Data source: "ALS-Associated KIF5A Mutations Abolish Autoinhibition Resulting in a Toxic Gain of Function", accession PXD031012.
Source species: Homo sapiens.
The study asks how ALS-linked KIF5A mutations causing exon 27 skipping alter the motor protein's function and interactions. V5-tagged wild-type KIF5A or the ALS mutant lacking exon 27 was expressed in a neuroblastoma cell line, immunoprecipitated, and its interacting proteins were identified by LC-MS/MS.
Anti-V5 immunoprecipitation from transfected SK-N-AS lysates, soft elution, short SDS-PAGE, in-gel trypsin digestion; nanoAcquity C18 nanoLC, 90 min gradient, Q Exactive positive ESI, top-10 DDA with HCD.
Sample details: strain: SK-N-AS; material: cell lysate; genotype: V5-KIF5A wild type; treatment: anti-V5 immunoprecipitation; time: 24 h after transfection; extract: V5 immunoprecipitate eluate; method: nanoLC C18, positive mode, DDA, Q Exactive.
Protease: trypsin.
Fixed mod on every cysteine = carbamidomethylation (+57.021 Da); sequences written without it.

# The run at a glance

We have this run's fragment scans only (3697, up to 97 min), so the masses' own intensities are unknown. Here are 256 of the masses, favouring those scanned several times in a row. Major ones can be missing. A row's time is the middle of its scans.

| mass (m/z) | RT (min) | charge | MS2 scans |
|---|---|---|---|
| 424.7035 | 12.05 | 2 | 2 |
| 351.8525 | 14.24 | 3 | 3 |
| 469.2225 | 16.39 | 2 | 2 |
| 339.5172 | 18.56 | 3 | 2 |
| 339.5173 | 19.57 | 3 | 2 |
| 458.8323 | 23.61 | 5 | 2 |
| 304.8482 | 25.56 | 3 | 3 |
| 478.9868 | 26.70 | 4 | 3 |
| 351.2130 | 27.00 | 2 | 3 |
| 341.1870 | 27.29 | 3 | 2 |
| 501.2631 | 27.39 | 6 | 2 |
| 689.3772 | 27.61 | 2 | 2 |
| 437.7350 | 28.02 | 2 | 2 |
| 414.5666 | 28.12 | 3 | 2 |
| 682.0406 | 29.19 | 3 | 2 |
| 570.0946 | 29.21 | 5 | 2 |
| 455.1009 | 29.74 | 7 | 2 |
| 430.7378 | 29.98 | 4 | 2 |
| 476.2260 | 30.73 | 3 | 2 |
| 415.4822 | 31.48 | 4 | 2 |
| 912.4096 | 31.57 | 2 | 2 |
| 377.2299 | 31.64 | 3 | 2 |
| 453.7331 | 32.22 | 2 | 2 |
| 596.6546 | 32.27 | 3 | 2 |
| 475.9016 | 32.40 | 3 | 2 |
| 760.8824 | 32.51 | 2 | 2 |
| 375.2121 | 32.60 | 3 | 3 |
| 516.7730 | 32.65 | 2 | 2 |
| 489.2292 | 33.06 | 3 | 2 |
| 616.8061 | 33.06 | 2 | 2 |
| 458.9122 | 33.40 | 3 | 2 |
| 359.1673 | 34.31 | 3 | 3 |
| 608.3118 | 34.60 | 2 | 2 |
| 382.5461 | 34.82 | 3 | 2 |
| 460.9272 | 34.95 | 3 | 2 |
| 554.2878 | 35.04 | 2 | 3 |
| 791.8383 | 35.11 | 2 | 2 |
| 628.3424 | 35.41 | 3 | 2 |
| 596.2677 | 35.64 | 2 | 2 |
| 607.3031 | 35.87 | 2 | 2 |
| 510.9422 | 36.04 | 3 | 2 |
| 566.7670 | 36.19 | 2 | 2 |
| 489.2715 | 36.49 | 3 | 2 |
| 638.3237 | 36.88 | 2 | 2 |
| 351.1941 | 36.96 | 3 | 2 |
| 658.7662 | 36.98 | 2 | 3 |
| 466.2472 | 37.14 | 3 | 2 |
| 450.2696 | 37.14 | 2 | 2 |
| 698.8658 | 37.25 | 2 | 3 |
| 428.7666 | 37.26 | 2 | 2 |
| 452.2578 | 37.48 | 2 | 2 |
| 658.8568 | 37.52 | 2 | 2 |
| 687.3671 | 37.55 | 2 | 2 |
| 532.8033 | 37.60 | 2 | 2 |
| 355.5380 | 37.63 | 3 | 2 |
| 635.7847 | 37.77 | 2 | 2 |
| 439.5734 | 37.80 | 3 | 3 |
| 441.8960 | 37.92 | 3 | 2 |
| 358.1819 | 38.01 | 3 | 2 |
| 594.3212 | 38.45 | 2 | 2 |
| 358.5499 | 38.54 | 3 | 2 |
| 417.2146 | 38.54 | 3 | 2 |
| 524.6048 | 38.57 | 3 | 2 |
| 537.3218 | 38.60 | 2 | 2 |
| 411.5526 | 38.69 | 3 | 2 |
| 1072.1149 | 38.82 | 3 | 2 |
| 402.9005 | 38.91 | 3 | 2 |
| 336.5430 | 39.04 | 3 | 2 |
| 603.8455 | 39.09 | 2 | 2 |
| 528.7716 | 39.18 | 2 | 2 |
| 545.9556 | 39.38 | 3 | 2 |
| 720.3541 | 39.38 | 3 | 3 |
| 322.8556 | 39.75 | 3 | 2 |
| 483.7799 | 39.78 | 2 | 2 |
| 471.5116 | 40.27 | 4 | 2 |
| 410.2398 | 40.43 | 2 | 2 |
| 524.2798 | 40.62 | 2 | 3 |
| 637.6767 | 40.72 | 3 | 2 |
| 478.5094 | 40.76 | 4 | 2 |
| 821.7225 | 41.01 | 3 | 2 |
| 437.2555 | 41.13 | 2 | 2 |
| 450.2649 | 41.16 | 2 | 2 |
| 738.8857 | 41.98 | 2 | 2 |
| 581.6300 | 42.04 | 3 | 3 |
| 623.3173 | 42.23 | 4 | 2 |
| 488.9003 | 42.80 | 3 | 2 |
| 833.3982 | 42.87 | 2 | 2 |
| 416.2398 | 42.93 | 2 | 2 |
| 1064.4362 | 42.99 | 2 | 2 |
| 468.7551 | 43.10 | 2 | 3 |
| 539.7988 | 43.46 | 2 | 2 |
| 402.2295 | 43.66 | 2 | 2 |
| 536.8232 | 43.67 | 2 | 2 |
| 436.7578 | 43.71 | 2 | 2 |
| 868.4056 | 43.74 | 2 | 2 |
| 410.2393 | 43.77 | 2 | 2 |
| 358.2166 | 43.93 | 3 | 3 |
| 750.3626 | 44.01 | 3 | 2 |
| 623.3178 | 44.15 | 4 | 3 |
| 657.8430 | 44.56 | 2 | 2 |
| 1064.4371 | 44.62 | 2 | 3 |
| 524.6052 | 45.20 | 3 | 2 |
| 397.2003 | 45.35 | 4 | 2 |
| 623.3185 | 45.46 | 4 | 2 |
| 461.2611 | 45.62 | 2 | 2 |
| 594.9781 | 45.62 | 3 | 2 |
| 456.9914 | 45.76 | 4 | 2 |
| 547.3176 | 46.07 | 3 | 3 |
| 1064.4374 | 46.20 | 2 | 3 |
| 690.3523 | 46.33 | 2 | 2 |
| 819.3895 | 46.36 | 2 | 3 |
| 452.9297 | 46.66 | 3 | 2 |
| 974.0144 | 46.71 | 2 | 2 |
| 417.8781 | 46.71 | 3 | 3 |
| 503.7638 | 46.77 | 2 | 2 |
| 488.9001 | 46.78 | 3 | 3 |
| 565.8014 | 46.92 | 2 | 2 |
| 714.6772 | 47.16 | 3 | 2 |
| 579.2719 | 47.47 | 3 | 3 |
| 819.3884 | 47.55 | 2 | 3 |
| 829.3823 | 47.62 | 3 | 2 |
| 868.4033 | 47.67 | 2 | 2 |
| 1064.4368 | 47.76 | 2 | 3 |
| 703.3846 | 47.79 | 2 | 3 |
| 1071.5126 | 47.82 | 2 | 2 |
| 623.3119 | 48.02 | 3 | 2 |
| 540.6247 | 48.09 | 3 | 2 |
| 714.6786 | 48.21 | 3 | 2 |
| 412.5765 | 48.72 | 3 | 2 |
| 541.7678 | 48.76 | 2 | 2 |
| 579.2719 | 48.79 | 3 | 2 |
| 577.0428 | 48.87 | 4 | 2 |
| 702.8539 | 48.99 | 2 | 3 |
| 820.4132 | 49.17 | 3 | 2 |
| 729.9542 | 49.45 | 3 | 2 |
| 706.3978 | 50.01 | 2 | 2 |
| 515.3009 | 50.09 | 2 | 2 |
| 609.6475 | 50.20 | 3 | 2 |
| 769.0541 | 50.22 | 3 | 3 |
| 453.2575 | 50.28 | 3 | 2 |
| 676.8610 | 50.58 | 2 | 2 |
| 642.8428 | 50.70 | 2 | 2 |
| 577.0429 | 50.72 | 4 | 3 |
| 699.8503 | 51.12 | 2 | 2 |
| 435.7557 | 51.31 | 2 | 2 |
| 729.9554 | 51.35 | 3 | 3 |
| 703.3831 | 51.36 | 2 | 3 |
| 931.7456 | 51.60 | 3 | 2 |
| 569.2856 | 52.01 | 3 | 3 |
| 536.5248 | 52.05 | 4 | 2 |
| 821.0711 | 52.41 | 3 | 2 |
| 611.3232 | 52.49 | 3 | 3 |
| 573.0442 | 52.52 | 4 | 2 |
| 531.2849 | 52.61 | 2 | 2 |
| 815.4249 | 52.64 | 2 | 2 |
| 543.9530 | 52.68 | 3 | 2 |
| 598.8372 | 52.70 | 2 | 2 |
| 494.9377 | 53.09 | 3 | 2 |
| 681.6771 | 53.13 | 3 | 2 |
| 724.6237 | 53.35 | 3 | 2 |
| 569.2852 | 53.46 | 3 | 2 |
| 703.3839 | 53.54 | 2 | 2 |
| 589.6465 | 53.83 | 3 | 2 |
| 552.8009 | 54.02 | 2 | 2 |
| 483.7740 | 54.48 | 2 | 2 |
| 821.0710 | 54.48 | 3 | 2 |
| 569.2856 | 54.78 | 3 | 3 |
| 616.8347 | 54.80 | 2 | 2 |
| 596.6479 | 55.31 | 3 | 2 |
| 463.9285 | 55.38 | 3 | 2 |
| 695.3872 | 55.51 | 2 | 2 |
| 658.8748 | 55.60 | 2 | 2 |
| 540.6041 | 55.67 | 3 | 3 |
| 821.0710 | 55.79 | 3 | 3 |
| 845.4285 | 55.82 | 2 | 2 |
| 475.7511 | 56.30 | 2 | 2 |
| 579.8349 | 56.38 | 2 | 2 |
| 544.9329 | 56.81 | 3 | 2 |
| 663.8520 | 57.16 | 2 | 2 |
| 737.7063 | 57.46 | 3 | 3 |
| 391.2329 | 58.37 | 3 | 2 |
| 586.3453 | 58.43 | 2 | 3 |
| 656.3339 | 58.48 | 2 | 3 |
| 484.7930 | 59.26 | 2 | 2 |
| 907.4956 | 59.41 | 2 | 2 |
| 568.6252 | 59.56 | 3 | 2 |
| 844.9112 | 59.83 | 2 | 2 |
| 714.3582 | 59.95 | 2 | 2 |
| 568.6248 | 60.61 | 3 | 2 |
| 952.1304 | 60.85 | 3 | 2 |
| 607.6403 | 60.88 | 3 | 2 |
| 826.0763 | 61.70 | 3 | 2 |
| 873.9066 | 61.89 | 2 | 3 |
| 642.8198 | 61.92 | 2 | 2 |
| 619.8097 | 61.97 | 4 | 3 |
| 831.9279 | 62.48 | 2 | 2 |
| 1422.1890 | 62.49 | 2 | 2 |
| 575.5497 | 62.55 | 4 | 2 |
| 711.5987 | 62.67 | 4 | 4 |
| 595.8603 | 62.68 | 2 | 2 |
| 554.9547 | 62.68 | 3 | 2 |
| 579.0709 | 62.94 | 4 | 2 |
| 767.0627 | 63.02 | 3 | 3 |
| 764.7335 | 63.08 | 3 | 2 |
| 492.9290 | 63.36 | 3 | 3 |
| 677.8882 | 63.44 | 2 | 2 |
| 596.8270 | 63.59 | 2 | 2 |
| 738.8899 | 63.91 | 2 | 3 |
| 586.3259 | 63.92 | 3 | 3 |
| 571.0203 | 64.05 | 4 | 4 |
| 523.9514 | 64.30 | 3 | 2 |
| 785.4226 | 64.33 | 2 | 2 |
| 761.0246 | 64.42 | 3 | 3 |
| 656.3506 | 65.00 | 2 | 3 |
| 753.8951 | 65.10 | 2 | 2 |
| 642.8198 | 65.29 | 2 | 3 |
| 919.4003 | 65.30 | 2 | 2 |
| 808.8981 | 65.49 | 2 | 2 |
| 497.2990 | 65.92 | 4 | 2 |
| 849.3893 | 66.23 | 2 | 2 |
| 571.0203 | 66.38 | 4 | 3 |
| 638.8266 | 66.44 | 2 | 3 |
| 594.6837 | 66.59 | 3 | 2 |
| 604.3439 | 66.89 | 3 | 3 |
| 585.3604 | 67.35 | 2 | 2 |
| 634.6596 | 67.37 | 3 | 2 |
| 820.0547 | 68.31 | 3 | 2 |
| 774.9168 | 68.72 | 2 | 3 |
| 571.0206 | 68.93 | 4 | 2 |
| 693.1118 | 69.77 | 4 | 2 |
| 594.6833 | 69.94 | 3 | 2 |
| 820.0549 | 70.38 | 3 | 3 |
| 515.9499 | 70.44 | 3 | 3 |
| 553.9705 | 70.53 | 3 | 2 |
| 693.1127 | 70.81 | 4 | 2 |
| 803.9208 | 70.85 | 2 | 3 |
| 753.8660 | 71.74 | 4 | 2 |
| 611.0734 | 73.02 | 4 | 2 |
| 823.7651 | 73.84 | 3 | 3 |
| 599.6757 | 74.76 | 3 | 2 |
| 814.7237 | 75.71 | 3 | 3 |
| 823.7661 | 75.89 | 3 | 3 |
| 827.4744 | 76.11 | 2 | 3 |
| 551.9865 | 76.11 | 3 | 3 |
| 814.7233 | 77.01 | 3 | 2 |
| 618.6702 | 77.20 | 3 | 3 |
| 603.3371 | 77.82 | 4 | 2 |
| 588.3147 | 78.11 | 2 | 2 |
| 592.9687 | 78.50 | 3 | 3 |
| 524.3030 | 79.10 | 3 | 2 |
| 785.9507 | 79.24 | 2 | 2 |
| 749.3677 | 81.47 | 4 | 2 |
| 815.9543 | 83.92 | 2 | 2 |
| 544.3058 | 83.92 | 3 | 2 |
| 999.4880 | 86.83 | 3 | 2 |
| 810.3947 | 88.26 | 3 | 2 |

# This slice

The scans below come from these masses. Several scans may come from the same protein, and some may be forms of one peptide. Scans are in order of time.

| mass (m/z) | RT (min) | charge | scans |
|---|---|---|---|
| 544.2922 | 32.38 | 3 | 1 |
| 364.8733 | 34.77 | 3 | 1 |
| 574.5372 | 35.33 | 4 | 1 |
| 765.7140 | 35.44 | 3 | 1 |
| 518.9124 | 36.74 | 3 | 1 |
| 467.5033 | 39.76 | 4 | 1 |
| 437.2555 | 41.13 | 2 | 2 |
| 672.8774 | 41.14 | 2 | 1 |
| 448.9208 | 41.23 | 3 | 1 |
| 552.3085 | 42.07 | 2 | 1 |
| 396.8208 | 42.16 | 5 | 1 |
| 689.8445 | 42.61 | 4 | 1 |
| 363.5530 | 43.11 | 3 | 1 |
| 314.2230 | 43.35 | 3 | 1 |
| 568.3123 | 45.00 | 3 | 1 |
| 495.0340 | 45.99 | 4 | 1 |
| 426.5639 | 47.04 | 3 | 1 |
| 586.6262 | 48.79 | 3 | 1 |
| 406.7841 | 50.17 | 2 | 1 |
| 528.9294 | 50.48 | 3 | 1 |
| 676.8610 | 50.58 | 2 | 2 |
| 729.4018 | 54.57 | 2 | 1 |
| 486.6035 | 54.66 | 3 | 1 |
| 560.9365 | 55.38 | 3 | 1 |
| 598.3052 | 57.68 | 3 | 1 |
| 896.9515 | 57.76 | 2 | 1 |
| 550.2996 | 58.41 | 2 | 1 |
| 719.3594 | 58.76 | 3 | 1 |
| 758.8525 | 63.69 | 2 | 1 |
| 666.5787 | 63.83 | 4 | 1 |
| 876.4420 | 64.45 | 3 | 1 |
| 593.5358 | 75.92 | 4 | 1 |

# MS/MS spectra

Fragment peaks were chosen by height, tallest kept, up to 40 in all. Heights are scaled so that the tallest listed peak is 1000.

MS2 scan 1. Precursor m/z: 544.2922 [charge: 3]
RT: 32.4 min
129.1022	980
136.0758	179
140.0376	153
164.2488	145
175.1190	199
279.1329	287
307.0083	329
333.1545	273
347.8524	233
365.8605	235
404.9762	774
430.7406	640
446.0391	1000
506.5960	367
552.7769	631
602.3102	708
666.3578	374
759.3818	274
Peaks accounted for: 602.3102: y_10++; 430.7406: y_7++; 552.7769: y_9++; 666.3578: y_11++; 506.5960: y_13+++; 759.3818: y_13++; 175.1190: y_1
Proposed sequence: LGEKVEDSTMPIRR
ID confidence: 90%
Source protein: Heterochromatin protein 1-binding protein 3 (HP1BP3, Q5SSJ5)

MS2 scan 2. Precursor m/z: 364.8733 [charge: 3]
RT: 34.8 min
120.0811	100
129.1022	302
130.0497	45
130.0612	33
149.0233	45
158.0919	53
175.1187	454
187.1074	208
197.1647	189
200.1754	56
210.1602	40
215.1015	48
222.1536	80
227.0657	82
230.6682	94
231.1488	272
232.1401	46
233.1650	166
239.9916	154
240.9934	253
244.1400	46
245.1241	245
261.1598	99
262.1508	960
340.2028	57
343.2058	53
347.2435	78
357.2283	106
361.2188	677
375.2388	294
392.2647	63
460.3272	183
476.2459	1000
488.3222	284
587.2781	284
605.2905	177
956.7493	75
Peaks accounted for: 476.2459: y_4; 262.1508: y_2; 361.2188: y_3; 175.1187: y_1; 375.2388: b_3; 587.2781: y_5-H2O; 488.3222: b_4; 245.1241: y_2-NH3; 187.1074: int VS; 460.3272: a_4; 605.2905: y_5; 233.1650: int FI-CO; 357.2283: b_3-H2O; 120.0811: F immonium; 261.1598: int FI; 347.2435: a_3; 200.1754: a_2; 343.2058: y_3-H2O; 158.0919: y_1-NH3; 215.1015: int DV; 244.1400: y_2-H2O; 210.1602: b_2-H2O
Proposed sequence: KVFIEDVSR
ID confidence: 99%
Source protein: Argininosuccinate synthase (ASS1, P00966)

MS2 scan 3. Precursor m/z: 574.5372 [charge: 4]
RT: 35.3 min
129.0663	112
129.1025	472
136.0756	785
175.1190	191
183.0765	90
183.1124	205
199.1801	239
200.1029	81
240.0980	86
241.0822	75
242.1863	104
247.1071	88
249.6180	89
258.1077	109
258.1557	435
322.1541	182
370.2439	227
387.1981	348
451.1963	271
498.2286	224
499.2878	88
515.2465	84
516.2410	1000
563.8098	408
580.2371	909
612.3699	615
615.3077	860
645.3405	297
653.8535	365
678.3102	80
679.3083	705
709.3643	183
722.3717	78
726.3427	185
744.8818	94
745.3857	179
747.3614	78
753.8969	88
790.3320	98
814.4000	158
Peaks accounted for: 516.2410: y_4-CH4SO; 580.2371: y_4; 615.3077: y_5-CH4SO; 136.0756: Y immonium; 679.3083: y_5; 612.3699: b_5; 258.1557: y_2-CH4SO; 563.8098: b_9++; 387.1981: y_3-CH4SO; 645.3405: b_10++; 451.1963: y_3; 370.2439: b_3; 175.1190: y_1; 709.3643: b_11++; 322.1541: y_2; 814.4000: y_7-CH4SO; 258.1077: int QE; 242.1863: b_2; 790.3320: y_6-NH3; 744.8818: b_12++; 499.2878: b_4; 240.0980: int QE-H2O; 515.2465: int KEQE; 200.1029: int QA
Proposed sequence: KLQEIKEQEYQAQVEEM[Oxidation]R
ID confidence: 99%
Source protein: Citron Rho-interacting kinase (CIT, O14578)

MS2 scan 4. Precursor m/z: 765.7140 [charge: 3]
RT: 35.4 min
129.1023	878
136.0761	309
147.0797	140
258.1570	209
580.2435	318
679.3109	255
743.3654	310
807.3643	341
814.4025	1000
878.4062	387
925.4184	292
Peaks accounted for: 814.4025: y_7-CH4SO; 878.4062: y_7; 807.3643: y_6; 580.2435: y_4; 743.3654: y_6-CH4SO; 136.0761: Y immonium; 679.3109: y_5; 258.1570: y_2-CH4SO
Proposed sequence: KLQEIKEQEYQAQVEEM[Oxidation]R
ID confidence: 60%
Source protein: Citron Rho-interacting kinase (CIT, O14578), if the peptide is right

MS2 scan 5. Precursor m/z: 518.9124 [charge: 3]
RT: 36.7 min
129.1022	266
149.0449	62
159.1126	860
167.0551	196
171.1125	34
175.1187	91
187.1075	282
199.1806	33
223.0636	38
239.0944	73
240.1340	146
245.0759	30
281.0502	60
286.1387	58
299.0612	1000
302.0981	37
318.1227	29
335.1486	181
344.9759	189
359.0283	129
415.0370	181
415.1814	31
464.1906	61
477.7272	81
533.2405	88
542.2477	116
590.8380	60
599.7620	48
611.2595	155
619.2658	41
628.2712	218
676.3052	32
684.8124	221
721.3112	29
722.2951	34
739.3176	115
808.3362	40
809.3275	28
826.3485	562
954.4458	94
Peaks accounted for: 159.1126: a_2; 826.3485: y_6; 187.1075: b_2; 684.8124: y_11++; 628.2712: y_10++; 335.1486: y_2; 611.2595: y_4; 542.2477: y_8++; 739.3176: y_5; 954.4458: y_7; 175.1187: y_1; 533.2405: y_8-H2O++; 477.7272: y_7++; 464.1906: y_3; 286.1387: int LGD; 599.7620: y_9++; 619.2658: y_10-H2O++; 808.3362: y_6-H2O; 302.0981: int GDE; 171.1125: int LG; 722.2951: y_5-NH3; 676.3052: y_11-NH3++; 415.1814: int LGDE; 245.0759: int DE; 318.1227: y_2-NH3; 721.3112: y_5-H2O; 809.3275: y_6-NH3
Proposed sequence: SVLGDEKSQFECR
ID confidence: 99%
Source protein: Citron Rho-interacting kinase (CIT, O14578)

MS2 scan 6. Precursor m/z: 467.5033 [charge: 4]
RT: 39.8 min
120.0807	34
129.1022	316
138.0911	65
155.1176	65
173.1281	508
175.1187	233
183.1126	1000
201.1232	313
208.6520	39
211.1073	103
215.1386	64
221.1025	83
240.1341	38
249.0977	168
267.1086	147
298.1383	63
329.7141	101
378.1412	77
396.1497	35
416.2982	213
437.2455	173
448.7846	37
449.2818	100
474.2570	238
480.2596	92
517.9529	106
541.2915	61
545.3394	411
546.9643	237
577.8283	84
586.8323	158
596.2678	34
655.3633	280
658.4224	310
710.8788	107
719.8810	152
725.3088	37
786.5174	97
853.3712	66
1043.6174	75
Peaks accounted for: 545.3394: y_4; 201.1232: a_2; 658.4224: y_5; 655.3633: y_10++; 546.9643: y_13+++; 175.1187: y_1; 416.2982: y_3; 437.2455: y_10+++; 249.0977: int EH-H2O; 586.8323: y_9++; 719.8810: y_11++; 267.1086: int EH; 710.8788: y_11-H2O++; 517.9529: y_12+++; 211.1073: b_2-H2O; 329.7141: y_5++; 449.2818: y_7-NH3++; 786.5174: y_6; 480.2596: y_11+++; 577.8283: y_9-H2O++; 378.1412: int EHE-H2O; 1043.6174: y_8; 298.1383: b_3-H2O; 208.6520: y_3++; 448.7846: y_7-H2O++; 396.1497: int EHE
Proposed sequence: EVSLEHEEQKLELKR
ID confidence: 99%
Source protein: Citron Rho-interacting kinase (CIT, O14578)

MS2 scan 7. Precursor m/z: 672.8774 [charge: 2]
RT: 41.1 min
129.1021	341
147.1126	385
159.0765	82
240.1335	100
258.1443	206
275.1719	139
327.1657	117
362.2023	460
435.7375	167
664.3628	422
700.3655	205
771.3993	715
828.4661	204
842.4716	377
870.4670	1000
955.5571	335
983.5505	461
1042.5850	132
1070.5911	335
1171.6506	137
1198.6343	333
Peaks accounted for: 870.4670: b_8; 771.3993: b_7; 983.5505: b_9; 362.2023: y_3; 664.3628: parent-NH3++; 147.1126: y_1; 842.4716: a_8; 129.1021: y_1-H2O; 955.5571: a_9; 1070.5911: b_10; 1198.6343: b_11; 258.1443: y_2-NH3; 700.3655: b_6; 435.7375: b_8++; 275.1719: y_2; 1042.5850: a_10
Proposed sequence: RVSEVEAVLSQK
ID confidence: 99%
Source protein: Citron Rho-interacting kinase (CIT, O14578)

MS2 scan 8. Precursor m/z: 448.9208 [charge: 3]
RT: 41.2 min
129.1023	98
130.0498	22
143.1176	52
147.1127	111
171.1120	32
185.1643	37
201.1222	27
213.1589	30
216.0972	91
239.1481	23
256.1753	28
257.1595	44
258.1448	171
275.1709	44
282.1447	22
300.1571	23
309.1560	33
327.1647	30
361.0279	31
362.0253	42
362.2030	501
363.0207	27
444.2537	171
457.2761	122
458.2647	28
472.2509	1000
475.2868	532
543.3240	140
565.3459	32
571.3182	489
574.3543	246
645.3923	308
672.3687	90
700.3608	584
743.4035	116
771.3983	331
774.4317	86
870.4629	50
The same neutral mass as scan 7, at another charge and at about the same time. Recurring here: that scan's b_6, b_7, b_8, y_1, y_2 and y_3.
Peaks accounted for: 472.2509: b_4; 700.3608: b_6; 475.2868: y_4; 362.2030: y_3; 571.3182: b_5; 771.3983: b_7; 645.3923: y_6; 574.3543: y_5; 258.1448: y_2-NH3; 444.2537: a_4; 543.3240: a_5; 457.2761: y_4-H2O; 743.4035: a_7; 147.1127: y_1; 129.1023: y_1-H2O; 216.0972: int SQ; 672.3687: a_6; 774.4317: y_7; 143.1176: int AV-CO; 870.4629: b_8; 257.1595: y_2-H2O; 275.1709: y_2; 185.1643: int VL-CO; 171.1120: int AV; 213.1589: int VL; 458.2647: y_4-NH3; 256.1753: b_2; 201.1222: int LS; 300.1571: int VEA; 239.1481: b_2-NH3; 282.1447: int VEA-H2O
Proposed sequence: RVSEVEAVLSQK
ID confidence: 99%
Source protein: Citron Rho-interacting kinase (CIT, O14578)

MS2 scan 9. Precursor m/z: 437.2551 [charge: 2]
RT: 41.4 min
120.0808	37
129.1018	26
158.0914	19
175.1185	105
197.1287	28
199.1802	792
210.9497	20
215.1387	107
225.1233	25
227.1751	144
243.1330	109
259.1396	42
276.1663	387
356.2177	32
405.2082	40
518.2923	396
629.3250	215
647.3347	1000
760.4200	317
Peaks accounted for: 647.3347: y_5; 199.1802: a_2; 518.2923: y_4; 276.1663: y_2; 760.4200: y_6; 629.3250: y_5-H2O; 227.1751: b_2; 243.1330: int LE; 215.1387: int LE-CO; 175.1185: y_1; 259.1396: y_2-NH3; 405.2082: y_3; 356.2177: b_3; 225.1233: int LE-H2O; 158.0914: y_1-NH3
Proposed sequence: LLELETR
ID confidence: 99%
Source protein: Citron Rho-interacting kinase (CIT, O14578)

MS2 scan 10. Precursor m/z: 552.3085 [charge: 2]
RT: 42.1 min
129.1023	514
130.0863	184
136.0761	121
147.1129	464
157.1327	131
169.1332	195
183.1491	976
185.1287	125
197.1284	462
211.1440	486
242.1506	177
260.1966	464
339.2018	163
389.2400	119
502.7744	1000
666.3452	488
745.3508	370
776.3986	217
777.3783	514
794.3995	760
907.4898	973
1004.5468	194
Peaks accounted for: 502.7744: y_8++; 183.1491: int PL-CO; 907.4898: y_7; 794.3995: y_6; 129.1023: y_1-H2O; 777.3783: y_6-NH3; 666.3452: y_5; 211.1440: int PL; 147.1129: y_1; 260.1966: y_2; 197.1284: b_2; 745.3508: int PLQYNE; 776.3986: y_6-H2O; 169.1332: a_2; 1004.5468: y_8; 130.0863: y_1-NH3; 242.1506: int LQ; 339.2018: int PLQ; 136.0761: Y immonium; 389.2400: y_3
Proposed sequence: VPLQYNELK
ID confidence: 99%
Source protein: Citron Rho-interacting kinase (CIT, O14578)

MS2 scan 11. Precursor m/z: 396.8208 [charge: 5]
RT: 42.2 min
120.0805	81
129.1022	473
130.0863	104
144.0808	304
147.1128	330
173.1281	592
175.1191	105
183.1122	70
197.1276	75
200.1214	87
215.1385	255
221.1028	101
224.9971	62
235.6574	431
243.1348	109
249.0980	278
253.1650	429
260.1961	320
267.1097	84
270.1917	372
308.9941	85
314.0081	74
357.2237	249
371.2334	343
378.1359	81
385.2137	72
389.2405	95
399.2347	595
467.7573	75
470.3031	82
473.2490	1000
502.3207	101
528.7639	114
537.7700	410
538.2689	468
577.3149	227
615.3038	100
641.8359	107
Peaks accounted for: 399.2347: b_3; 129.1022: y_1-H2O; 253.1650: b_2-NH3; 270.1917: b_2; 147.1128: y_1; 260.1961: y_2; 577.3149: y_9++; 641.8359: y_10++; 130.0863: y_1-NH3; 502.3207: y_4; 389.2405: y_3; 200.1214: b_3++; 385.2137: y_9+++
Proposed sequence: LREVSLEHEEQKLELK
ID confidence: 99%
Source protein: Citron Rho-interacting kinase (CIT, O14578)

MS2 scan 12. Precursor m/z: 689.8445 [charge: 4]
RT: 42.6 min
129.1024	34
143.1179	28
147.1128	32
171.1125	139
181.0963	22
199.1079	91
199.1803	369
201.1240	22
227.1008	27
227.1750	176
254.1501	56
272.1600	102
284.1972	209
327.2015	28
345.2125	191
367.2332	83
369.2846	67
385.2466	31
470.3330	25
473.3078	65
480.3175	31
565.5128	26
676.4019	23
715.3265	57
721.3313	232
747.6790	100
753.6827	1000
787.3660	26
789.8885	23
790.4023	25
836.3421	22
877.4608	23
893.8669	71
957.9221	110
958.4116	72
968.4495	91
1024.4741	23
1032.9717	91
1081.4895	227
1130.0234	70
Peaks accounted for: 753.6827: y_22+++; 199.1803: a_2; 721.3313: y_21+++; 1081.4895: y_21++; 284.1972: b_3; 345.2125: y_3; 227.1750: b_2; 171.1125: int LG; 272.1600: int GLT; 1032.9717: y_20++; 199.1079: int TP; 968.4495: y_19++; 1130.0234: y_22++; 473.3078: y_4; 254.1501: int GLT-H2O; 129.1024: y_1-H2O; 147.1128: y_1; 480.3175: b_5-H2O; 385.2466: int LGLT; 143.1179: int LG-CO; 327.2015: y_3-H2O; 227.1008: int PE; 787.3660: y_23+++; 877.4608: y_8; 789.8885: y_14++; 181.0963: int TP-H2O
Proposed sequence: LLGLTPPEGGAGDRSEEEASSTEKPTK
ID confidence: 90%
Source protein: Nucleolar protein 12 (NOL12, Q9UGY1)

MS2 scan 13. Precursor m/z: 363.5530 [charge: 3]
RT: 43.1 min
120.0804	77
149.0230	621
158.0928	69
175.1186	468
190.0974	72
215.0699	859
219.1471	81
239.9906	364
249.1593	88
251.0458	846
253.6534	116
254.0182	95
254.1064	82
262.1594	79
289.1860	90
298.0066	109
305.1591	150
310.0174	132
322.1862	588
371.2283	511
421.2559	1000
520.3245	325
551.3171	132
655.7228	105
Peaks accounted for: 421.2559: y_3; 322.1862: y_2; 371.2283: b_3; 175.1186: y_1; 520.3245: y_4; 305.1591: y_2-NH3; 551.3171: b_5-H2O; 120.0804: F immonium; 158.0928: y_1-NH3
Proposed sequence: KELPTVVFR
ID confidence: 99%
Source protein: Guanine nucleotide-binding protein-like 3 (GNL3, Q9BVP2)

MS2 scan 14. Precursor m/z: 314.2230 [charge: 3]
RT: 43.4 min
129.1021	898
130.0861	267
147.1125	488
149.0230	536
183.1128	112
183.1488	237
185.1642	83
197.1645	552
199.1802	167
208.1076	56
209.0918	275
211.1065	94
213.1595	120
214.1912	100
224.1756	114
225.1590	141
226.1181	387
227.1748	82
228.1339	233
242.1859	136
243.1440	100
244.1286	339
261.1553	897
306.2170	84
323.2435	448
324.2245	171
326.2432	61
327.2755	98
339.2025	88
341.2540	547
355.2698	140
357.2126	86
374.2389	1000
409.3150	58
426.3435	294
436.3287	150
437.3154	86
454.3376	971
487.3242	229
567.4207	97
Peaks accounted for: 374.2389: y_3; 454.3376: b_4; 129.1021: y_1-H2O; 261.1553: y_2; 341.2540: b_3; 147.1125: y_1; 323.2435: b_3-H2O; 244.1286: y_2-NH3; 426.3435: a_4; 130.0861: y_1-NH3; 228.1339: int LN; 487.3242: y_4; 324.2245: b_3-NH3; 199.1802: int LI-CO; 436.3287: b_4-H2O; 225.1590: b_2-NH3; 242.1859: b_2; 213.1595: int LV; 224.1756: b_2-H2O; 214.1912: a_2; 243.1440: y_2-H2O; 567.4207: b_5; 437.3154: b_4-NH3; 357.2126: y_3-NH3; 185.1642: int LV-CO; 227.1748: int LI; 326.2432: int LVL
Proposed sequence: KLVLILNK
ID confidence: 99%
Source protein: Guanine nucleotide-binding protein-like 3 (GNL3, Q9BVP2)

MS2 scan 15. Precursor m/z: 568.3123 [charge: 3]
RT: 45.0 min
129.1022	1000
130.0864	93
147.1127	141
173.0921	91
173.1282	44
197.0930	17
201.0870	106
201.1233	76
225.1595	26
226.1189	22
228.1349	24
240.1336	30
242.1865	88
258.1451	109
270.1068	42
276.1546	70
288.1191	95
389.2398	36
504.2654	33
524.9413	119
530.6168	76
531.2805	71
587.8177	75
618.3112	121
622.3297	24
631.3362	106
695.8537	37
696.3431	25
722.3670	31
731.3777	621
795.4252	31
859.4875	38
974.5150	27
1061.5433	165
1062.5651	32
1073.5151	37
Peaks accounted for: 129.1022: y_1-H2O; 731.3777: y_13++; 1061.5433: y_9; 147.1127: y_1; 618.3112: y_5; 258.1451: y_2-H2O; 201.0870: int AE; 631.3362: y_11++; 288.1191: int AES; 130.0864: y_1-NH3; 173.0921: int AE-CO; 242.1865: b_2; 530.6168: y_14+++; 201.1233: int SL; 587.8177: y_10++; 531.2805: y_9++; 276.1546: y_2; 173.1282: int SL-CO; 270.1068: int AES-H2O; 859.4875: y_7; 695.8537: y_12++; 389.2398: y_3; 504.2654: y_4; 795.4252: y_14++; 722.3670: y_13-H2O++; 974.5150: y_8; 225.1595: b_2-NH3; 622.3297: y_11-H2O++; 228.1349: int LN
Proposed sequence: LKAESLSDKLNDLEK
ID confidence: 99%
Source protein: Citron Rho-interacting kinase (CIT, O14578)

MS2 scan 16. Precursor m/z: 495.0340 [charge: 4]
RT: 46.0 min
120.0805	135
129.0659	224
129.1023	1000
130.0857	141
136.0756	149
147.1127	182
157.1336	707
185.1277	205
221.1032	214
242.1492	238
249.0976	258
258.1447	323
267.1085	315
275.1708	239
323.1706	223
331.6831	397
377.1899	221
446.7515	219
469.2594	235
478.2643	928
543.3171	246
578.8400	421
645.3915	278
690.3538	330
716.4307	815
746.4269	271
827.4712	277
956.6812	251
Peaks accounted for: 129.1023: y_1-H2O; 478.2643: y_8-NH3++; 716.4307: y_6; 157.1336: int LA-CO; 578.8400: y_10++; 690.3538: b_6-H2O; 258.1447: y_2-NH3; 267.1085: b_2; 645.3915: y_5; 249.0976: b_2-H2O; 543.3171: y_9++; 275.1708: y_2; 242.1492: int LQ; 377.1899: b_3-H2O; 446.7515: b_8++; 185.1277: int LA; 147.1127: y_1; 130.0857: y_1-NH3
Proposed sequence: EHKAEILALQQALKEQK
ID confidence: 90%
Source protein: Citron Rho-interacting kinase (CIT, O14578)

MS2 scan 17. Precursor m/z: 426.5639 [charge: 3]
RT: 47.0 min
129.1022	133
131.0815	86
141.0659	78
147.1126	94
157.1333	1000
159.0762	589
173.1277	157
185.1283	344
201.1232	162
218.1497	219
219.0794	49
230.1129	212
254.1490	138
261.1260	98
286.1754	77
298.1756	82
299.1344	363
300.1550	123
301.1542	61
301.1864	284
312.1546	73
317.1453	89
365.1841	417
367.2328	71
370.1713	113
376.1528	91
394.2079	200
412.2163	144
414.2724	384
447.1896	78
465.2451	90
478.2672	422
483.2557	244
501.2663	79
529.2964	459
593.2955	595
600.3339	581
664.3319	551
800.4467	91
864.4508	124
Peaks accounted for: 157.1333: a_2; 593.2955: y_5; 159.0762: int TG; 600.3339: y_6-CH4SO; 664.3319: y_6; 529.2964: y_5-CH4SO; 478.2672: y_4; 365.1841: y_3; 414.2724: y_4-CH4SO; 185.1283: b_2; 301.1864: y_3-CH4SO; 483.2557: b_6-H2O; 218.1497: y_2; 230.1129: int TGA; 201.1232: y_2-NH3; 129.1022: y_1-H2O; 864.4508: y_8; 300.1550: int LAD; 261.1260: int IM[Oxidation]; 147.1126: y_1; 800.4467: y_8-CH4SO; 376.1528: int DIM[Oxidation]; 317.1453: int TGAS; 131.0815: int TG-CO; 501.2663: b_6; 447.1896: int ADIM[Oxidation]; 141.0659: int TG-H2O; 286.1754: b_3; 219.0794: int M[Oxidation]A
Proposed sequence: AITGASLADIM[Oxidation]AK
ID confidence: 99%
Source protein: Large ribosomal subunit protein eL24 (RPL24, P83731)

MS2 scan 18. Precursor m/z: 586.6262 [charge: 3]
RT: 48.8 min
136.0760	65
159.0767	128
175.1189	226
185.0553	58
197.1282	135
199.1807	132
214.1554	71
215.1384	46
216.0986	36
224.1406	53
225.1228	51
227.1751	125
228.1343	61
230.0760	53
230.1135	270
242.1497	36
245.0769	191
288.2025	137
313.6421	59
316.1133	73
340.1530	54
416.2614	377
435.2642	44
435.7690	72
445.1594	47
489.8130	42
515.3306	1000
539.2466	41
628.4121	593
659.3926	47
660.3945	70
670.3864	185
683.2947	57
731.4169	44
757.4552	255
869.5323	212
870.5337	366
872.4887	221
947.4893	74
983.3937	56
Peaks accounted for: 515.3306: y_4; 628.4121: y_5; 416.2614: y_3; 757.4552: y_6; 175.1189: y_1; 872.4887: y_7; 245.0769: int DE; 288.2025: y_2; 159.0767: int AS; 316.1133: int DEA; 214.1554: a_2; 228.1343: int VQ; 683.2947: b_7-H2O; 340.1530: b_3-NH3; 224.1406: b_2-H2O; 230.0760: int ND; 225.1228: b_2-NH3; 539.2466: b_5-H2O; 242.1497: b_2; 216.0986: int ASG
Proposed sequence: QLDEASGANDEIVQLR
ID confidence: 99%
Source protein: Citron Rho-interacting kinase (CIT, O14578)

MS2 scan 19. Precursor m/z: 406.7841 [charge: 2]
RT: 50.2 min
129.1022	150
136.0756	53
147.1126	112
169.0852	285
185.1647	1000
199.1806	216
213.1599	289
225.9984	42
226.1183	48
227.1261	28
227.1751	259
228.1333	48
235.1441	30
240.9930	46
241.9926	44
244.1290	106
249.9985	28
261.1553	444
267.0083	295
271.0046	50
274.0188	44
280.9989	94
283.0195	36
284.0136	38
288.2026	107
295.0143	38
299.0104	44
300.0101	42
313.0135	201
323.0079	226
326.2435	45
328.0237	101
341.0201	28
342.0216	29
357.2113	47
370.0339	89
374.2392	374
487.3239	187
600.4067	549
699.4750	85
Relative to scan 14, this peptide measures about 128.09 Da lighter. Shared peaks include that scan's y_1, y_2, y_3 and y_4. Moved by the same mass: scan 14's b_3 to 213.1599 (b_2 here), b_4 to 326.2435 (b_3 here).
Peaks accounted for: 185.1647: a_2; 600.4067: y_5; 261.1553: y_2; 374.2392: y_3; 213.1599: b_2; 227.1751: int LI; 199.1806: int LI-CO; 487.3239: y_4; 129.1022: y_1-H2O; 147.1126: y_1; 244.1290: y_2-NH3; 699.4750: y_6; 228.1333: int LN; 357.2113: y_3-NH3; 326.2435: b_3
Proposed sequence: LVLILNK
ID confidence: 95%
Source protein: Guanine nucleotide-binding protein-like 3 (GNL3, Q9BVP2) (or a close relative)

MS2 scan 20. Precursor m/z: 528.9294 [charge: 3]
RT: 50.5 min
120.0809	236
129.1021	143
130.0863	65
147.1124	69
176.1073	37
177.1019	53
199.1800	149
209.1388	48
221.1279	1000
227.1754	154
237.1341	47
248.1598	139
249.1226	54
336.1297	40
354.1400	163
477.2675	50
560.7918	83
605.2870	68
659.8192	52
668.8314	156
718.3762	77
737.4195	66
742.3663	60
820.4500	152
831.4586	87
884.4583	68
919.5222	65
Peaks accounted for: 221.1279: a_2; 120.0809: F immonium; 354.1400: int TDH; 668.8314: y_11++; 129.1021: y_1-H2O; 248.1598: y_2; 560.7918: y_9++; 147.1124: y_1; 884.4583: y_7; 605.2870: b_10++; 737.4195: y_6; 919.5222: y_8-CH4SO; 130.0863: y_1-NH3; 742.3663: y_12++; 249.1226: b_2; 659.8192: y_11-H2O++; 477.2675: y_4; 209.1388: int HV-CO; 237.1341: int HV; 336.1297: int TDH-H2O
Proposed sequence: TFTDHVM[Oxidation]LFTQTK
ID confidence: 99%
Source protein: Probable ATP-dependent RNA helicase DDX27 (DDX27, Q96GQ7)

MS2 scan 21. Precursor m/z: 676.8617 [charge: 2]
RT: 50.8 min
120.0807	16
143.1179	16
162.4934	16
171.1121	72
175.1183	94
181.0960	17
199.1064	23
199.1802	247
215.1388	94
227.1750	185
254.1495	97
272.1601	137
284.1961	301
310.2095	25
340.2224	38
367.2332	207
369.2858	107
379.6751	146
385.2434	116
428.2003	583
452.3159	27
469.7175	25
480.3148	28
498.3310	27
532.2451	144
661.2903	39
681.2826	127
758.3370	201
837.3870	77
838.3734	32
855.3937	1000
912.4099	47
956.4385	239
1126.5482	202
Against scan 12, the neutral mass is about 1403.64 Da lighter. Recurring here: that scan's b_2 and b_3. Shifted by that mass, divided by the ion's charge: scan 12's y_21++ to 379.6751 (y_8++ here), y_22++ to 428.2003 (y_9++ here).
Peaks accounted for: 855.3937: y_9; 428.2003: y_9++; 284.1961: b_3; 199.1802: a_2; 956.4385: y_10; 1126.5482: y_12; 758.3370: y_8; 227.1750: b_2; 379.6751: y_8++; 532.2451: y_6; 272.1601: int GLT; 385.2434: int LGLT; 254.1495: int GLT-H2O; 175.1183: y_1; 215.1388: int LT; 837.3870: y_9-H2O; 171.1121: int LG; 661.2903: y_7; 838.3734: y_9-NH3; 480.3148: b_5-H2O; 498.3310: b_5; 469.7175: y_10-H2O++; 199.1064: int TP; 181.0960: int TP-H2O; 143.1179: int LG-CO
Proposed sequence: LLGLTPPEGGAGDR
ID confidence: 99%
Source protein: Nucleolar protein 12 (NOL12, Q9UGY1)

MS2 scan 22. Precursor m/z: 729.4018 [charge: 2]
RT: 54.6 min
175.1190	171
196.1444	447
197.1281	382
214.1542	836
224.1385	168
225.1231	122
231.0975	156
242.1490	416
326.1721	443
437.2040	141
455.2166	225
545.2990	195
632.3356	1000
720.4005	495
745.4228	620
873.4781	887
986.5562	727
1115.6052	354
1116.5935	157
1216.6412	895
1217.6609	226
Peaks accounted for: 632.3356: y_5; 1216.6412: y_10; 873.4781: y_7; 214.1542: a_2; 986.5562: y_8; 745.4228: y_6; 720.4005: parent-H2O++; 326.1721: b_3-NH3; 242.1490: b_2; 1115.6052: y_9; 455.2166: b_4-NH3; 545.2990: y_4; 175.1190: y_1; 224.1385: b_2-H2O; 231.0975: int TE; 225.1231: b_2-NH3
Proposed sequence: QLTELQLSLQER
ID confidence: 99%
Source protein: Citron Rho-interacting kinase (CIT, O14578)

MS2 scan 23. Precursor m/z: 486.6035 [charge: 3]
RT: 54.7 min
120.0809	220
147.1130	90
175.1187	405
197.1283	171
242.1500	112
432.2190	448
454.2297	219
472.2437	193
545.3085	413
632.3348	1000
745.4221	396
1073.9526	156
The same neutral mass as scan 22, in a different charge state and at about the same time. Recurring here: scan 22's b_2, y_1, y_4, y_5 and y_6.
Peaks accounted for: 632.3348: y_5; 432.2190: y_3; 545.3085: y_4; 175.1187: y_1; 745.4221: y_6; 454.2297: b_4-H2O; 472.2437: b_4; 242.1500: b_2
Proposed sequence: QLTELQLSLQER
ID confidence: 99%
Source protein: Citron Rho-interacting kinase (CIT, O14578)

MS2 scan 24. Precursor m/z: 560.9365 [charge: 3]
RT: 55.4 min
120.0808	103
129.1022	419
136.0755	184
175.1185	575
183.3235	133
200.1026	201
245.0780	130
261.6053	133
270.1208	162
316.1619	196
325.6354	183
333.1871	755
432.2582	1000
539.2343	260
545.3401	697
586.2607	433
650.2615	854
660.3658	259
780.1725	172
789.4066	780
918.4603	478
Peaks accounted for: 432.2582: y_4; 650.2615: b_5; 789.4066: y_7; 333.1871: y_3; 545.3401: y_5; 175.1185: y_1; 586.2607: b_5-CH4SO; 660.3658: y_6; 316.1619: y_3-NH3; 245.0780: int ED
Proposed sequence: LM[Oxidation]M[Oxidation]NQLEEDLVSAR
ID confidence: 99%
Source protein: Citron Rho-interacting kinase (CIT, O14578)

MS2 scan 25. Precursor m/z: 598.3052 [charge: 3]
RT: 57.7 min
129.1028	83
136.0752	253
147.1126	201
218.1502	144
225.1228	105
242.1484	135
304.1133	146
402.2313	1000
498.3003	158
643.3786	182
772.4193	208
Peaks accounted for: 402.2313: y_4; 136.0752: Y immonium; 772.4193: y_7; 147.1126: y_1; 643.3786: y_6; 304.1133: int SDT; 218.1502: y_2; 242.1484: int LQ; 129.1028: y_1-H2O
Proposed sequence: YSDTIAELQELQPSAK
ID confidence: 90%
Source protein: Citron Rho-interacting kinase (CIT, O14578)

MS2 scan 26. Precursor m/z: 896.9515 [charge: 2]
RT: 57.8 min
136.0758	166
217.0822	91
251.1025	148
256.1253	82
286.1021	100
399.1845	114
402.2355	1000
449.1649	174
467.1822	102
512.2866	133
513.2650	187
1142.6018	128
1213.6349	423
Peaks accounted for: 402.2355: y_4; 1213.6349: y_11; 513.2650: y_5-NH3; 449.1649: b_4-H2O; 136.0758: Y immonium; 251.1025: b_2; 512.2866: y_5-H2O; 1142.6018: y_10; 467.1822: b_4; 217.0822: int DT
Proposed sequence: YSDTIAELQELQPSAK
ID confidence: 90%
Source protein: Citron Rho-interacting kinase (CIT, O14578)

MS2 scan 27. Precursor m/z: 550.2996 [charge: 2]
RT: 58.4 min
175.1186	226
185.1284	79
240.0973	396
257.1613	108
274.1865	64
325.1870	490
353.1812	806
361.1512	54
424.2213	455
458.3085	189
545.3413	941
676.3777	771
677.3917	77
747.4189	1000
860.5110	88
Peaks accounted for: 747.4189: y_7; 545.3413: y_5; 353.1812: b_3; 676.3777: y_6; 325.1870: a_3; 424.2213: b_4; 240.0973: b_2; 175.1186: y_1; 458.3085: y_4; 257.1613: y_2-NH3; 860.5110: y_8; 185.1284: int IA; 274.1865: y_2; 361.1512: int AMSA
Proposed sequence: [Gln->pyro-Glu]-QQIAMSAIVR
ID confidence: 99%
Source protein: Citron Rho-interacting kinase (CIT, O14578)

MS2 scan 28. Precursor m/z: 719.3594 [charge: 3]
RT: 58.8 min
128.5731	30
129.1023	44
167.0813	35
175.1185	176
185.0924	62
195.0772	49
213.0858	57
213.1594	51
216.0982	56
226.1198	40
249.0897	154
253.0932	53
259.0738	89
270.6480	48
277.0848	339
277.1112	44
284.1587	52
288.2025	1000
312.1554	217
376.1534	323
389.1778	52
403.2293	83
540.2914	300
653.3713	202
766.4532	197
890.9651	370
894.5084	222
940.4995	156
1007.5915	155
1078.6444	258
Peaks accounted for: 288.2025: y_2; 890.9651: y_15++; 277.0848: b_2; 376.1534: b_3; 540.2914: y_4; 1078.6444: y_9; 894.5084: y_7; 312.1554: b_3-CH4SO; 653.3713: y_5; 766.4532: y_6; 175.1185: y_1; 940.4995: y_16++; 1007.5915: y_8; 249.0897: a_2; 259.0738: b_2-H2O; 403.2293: y_3; 213.0858: b_2-CH4SO; 216.0982: int SQ; 253.0932: int HD; 270.6480: y_4++
Proposed sequence: M[Oxidation]EVSQEDDKALQLLHDIR
ID confidence: 99%
Source protein: Citron Rho-interacting kinase (CIT, O14578)

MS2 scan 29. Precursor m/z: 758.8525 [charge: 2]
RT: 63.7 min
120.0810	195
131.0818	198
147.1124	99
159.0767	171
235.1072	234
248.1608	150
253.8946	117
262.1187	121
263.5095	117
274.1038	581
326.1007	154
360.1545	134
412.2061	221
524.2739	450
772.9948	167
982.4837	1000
Peaks accounted for: 982.4837: y_8; 274.1038: b_3; 524.2739: y_4; 131.0818: a_2; 120.0810: F immonium; 159.0767: b_2; 360.1545: int PDF; 262.1187: int FN; 147.1124: y_1
Proposed sequence: SADFNPDFVFTEK
ID confidence: 90%
Source protein: Probable ATP-dependent RNA helicase DDX27 (DDX27, Q96GQ7)

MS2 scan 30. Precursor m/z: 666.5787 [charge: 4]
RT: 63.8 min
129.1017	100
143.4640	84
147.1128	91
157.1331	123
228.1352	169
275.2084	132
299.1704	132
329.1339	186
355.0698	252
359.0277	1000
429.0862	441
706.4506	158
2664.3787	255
Peaks accounted for: 228.1352: b_2; 275.2084: y_2; 299.1704: b_3; 129.1017: y_1-H2O; 147.1128: y_1
Proposed sequence: VQALEEANNDLENKIQDWYDKK
ID confidence: 60%
Source protein: Keratin, type I cytoskeletal 9 (KRT9, P35527) (or a close relative), a common contaminant, if the peptide is right

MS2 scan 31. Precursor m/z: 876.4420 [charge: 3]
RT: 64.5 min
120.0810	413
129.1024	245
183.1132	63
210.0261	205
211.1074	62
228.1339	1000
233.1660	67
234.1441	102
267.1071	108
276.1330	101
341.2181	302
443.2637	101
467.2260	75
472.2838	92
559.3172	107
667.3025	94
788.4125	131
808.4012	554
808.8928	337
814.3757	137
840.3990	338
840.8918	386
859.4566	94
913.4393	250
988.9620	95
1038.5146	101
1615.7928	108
Peaks accounted for: 228.1339: b_2; 808.4012: y_14-CH4SO++; 120.0810: F immonium; 840.3990: y_14++; 341.2181: b_3; 1615.7928: y_14-CH4SO; 559.3172: y_5; 276.1330: int FQ; 472.2838: y_4; 211.1074: b_2-NH3
Proposed sequence: LNLFFQGKPPFM[Oxidation]TQQQM[Oxidation]SPLSR
ID confidence: 60%
Source protein: Citron Rho-interacting kinase (CIT, O14578), if the peptide is right

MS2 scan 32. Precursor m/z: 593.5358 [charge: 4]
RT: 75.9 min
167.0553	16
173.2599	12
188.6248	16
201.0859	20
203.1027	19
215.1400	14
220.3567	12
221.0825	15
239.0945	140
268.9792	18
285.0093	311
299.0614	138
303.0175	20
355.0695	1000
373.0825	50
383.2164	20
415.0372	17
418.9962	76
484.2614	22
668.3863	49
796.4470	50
Peaks accounted for: 796.4470: y_7; 668.3863: y_6; 484.2614: y_4; 383.2164: y_3; 203.1027: a_2
Proposed sequence: TELEETTAEAEEEIQALTAHR
ID confidence: 60%
Source protein: Citron Rho-interacting kinase (CIT, O14578), if the peptide is right

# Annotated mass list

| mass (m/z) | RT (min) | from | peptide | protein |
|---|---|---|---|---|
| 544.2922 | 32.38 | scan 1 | LGEKVEDSTMPIRR | HP1BP3 |
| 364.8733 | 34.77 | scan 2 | KVFIEDVSR | ASS1 |
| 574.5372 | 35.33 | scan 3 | KLQEIKEQEYQAQVEEM[Oxidation]R | CIT |
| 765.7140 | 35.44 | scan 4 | KLQEIKEQEYQAQVEEM[Oxidation]R (uncertain) | CIT, if the peptide is right |
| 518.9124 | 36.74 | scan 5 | SVLGDEKSQFECR | CIT |
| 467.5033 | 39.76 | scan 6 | EVSLEHEEQKLELKR | CIT |
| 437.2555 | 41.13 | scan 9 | LLELETR | CIT |
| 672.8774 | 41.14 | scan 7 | RVSEVEAVLSQK | CIT |
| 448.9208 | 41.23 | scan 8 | RVSEVEAVLSQK | CIT |
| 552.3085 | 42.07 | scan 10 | VPLQYNELK | CIT |
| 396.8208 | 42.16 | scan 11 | LREVSLEHEEQKLELK | CIT |
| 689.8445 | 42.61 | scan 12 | LLGLTPPEGGAGDRSEEEASSTEKPTK | NOL12 |
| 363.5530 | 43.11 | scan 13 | KELPTVVFR | GNL3 |
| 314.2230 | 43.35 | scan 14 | KLVLILNK | GNL3 |
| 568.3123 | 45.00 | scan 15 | LKAESLSDKLNDLEK | CIT |
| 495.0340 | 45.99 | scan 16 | EHKAEILALQQALKEQK | CIT |
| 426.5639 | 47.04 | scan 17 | AITGASLADIM[Oxidation]AK | RPL24 |
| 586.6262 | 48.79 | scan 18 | QLDEASGANDEIVQLR | CIT |
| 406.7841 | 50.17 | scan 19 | LVLILNK | GNL3 (or a close relative) |
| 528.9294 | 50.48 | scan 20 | TFTDHVM[Oxidation]LFTQTK | DDX27 |
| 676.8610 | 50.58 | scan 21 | LLGLTPPEGGAGDR | NOL12 |
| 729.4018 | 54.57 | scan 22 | QLTELQLSLQER | CIT |
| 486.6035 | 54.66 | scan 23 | QLTELQLSLQER | CIT |
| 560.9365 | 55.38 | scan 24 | LM[Oxidation]M[Oxidation]NQLEEDLVSAR | CIT |
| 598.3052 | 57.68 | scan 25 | YSDTIAELQELQPSAK | CIT |
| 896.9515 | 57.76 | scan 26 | YSDTIAELQELQPSAK | CIT |
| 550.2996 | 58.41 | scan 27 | [Gln->pyro-Glu]-QQIAMSAIVR | CIT |
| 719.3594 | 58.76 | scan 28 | M[Oxidation]EVSQEDDKALQLLHDIR | CIT |
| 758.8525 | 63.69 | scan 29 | SADFNPDFVFTEK | DDX27 |
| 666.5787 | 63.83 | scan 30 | VQALEEANNDLENKIQDWYDKK (uncertain) | KRT9 (or a close relative), a contaminant, if the peptide is right |
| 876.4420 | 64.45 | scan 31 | LNLFFQGKPPFM[Oxidation]TQQQM[Oxidation]SPLSR (uncertain) | CIT, if the peptide is right |
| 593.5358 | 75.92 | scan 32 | TELEETTAEAEEEIQALTAHR (uncertain) | CIT, if the peptide is right |

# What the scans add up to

- Scans 3, 5, 6, 7, 8, 9, 10, 11, 15, 16, 18, 22, 23, 24, 25, 26, 27 and 28: 15 peptides of Citron Rho-interacting kinase (CIT, O14578). These scans cover residues 80-95, 478-489, 526-543, 548-579, 851-886, 973-988, 1048-1060, 1095-1126, 1254-1262 and 1312-1321 of its 2027 residues. Scans 4, 31 and 32 may belong here too.
- Scans 12 and 21: 2 peptides of Nucleolar protein 12 (NOL12, Q9UGY1). These scans cover residues 120-146 of its 213 residues.
- Scans 13, 14 and 19: 3 peptides of Guanine nucleotide-binding protein-like 3 (GNL3, Q9BVP2). These scans cover residues 172-179 and 197-205 of its 549 residues. 1 of the peptides could also come from a close relative.
- Scans 20 and 29: 2 peptides of Probable ATP-dependent RNA helicase DDX27 (DDX27, Q96GQ7). These scans cover residues 48-60 and 430-442 of its 765 residues.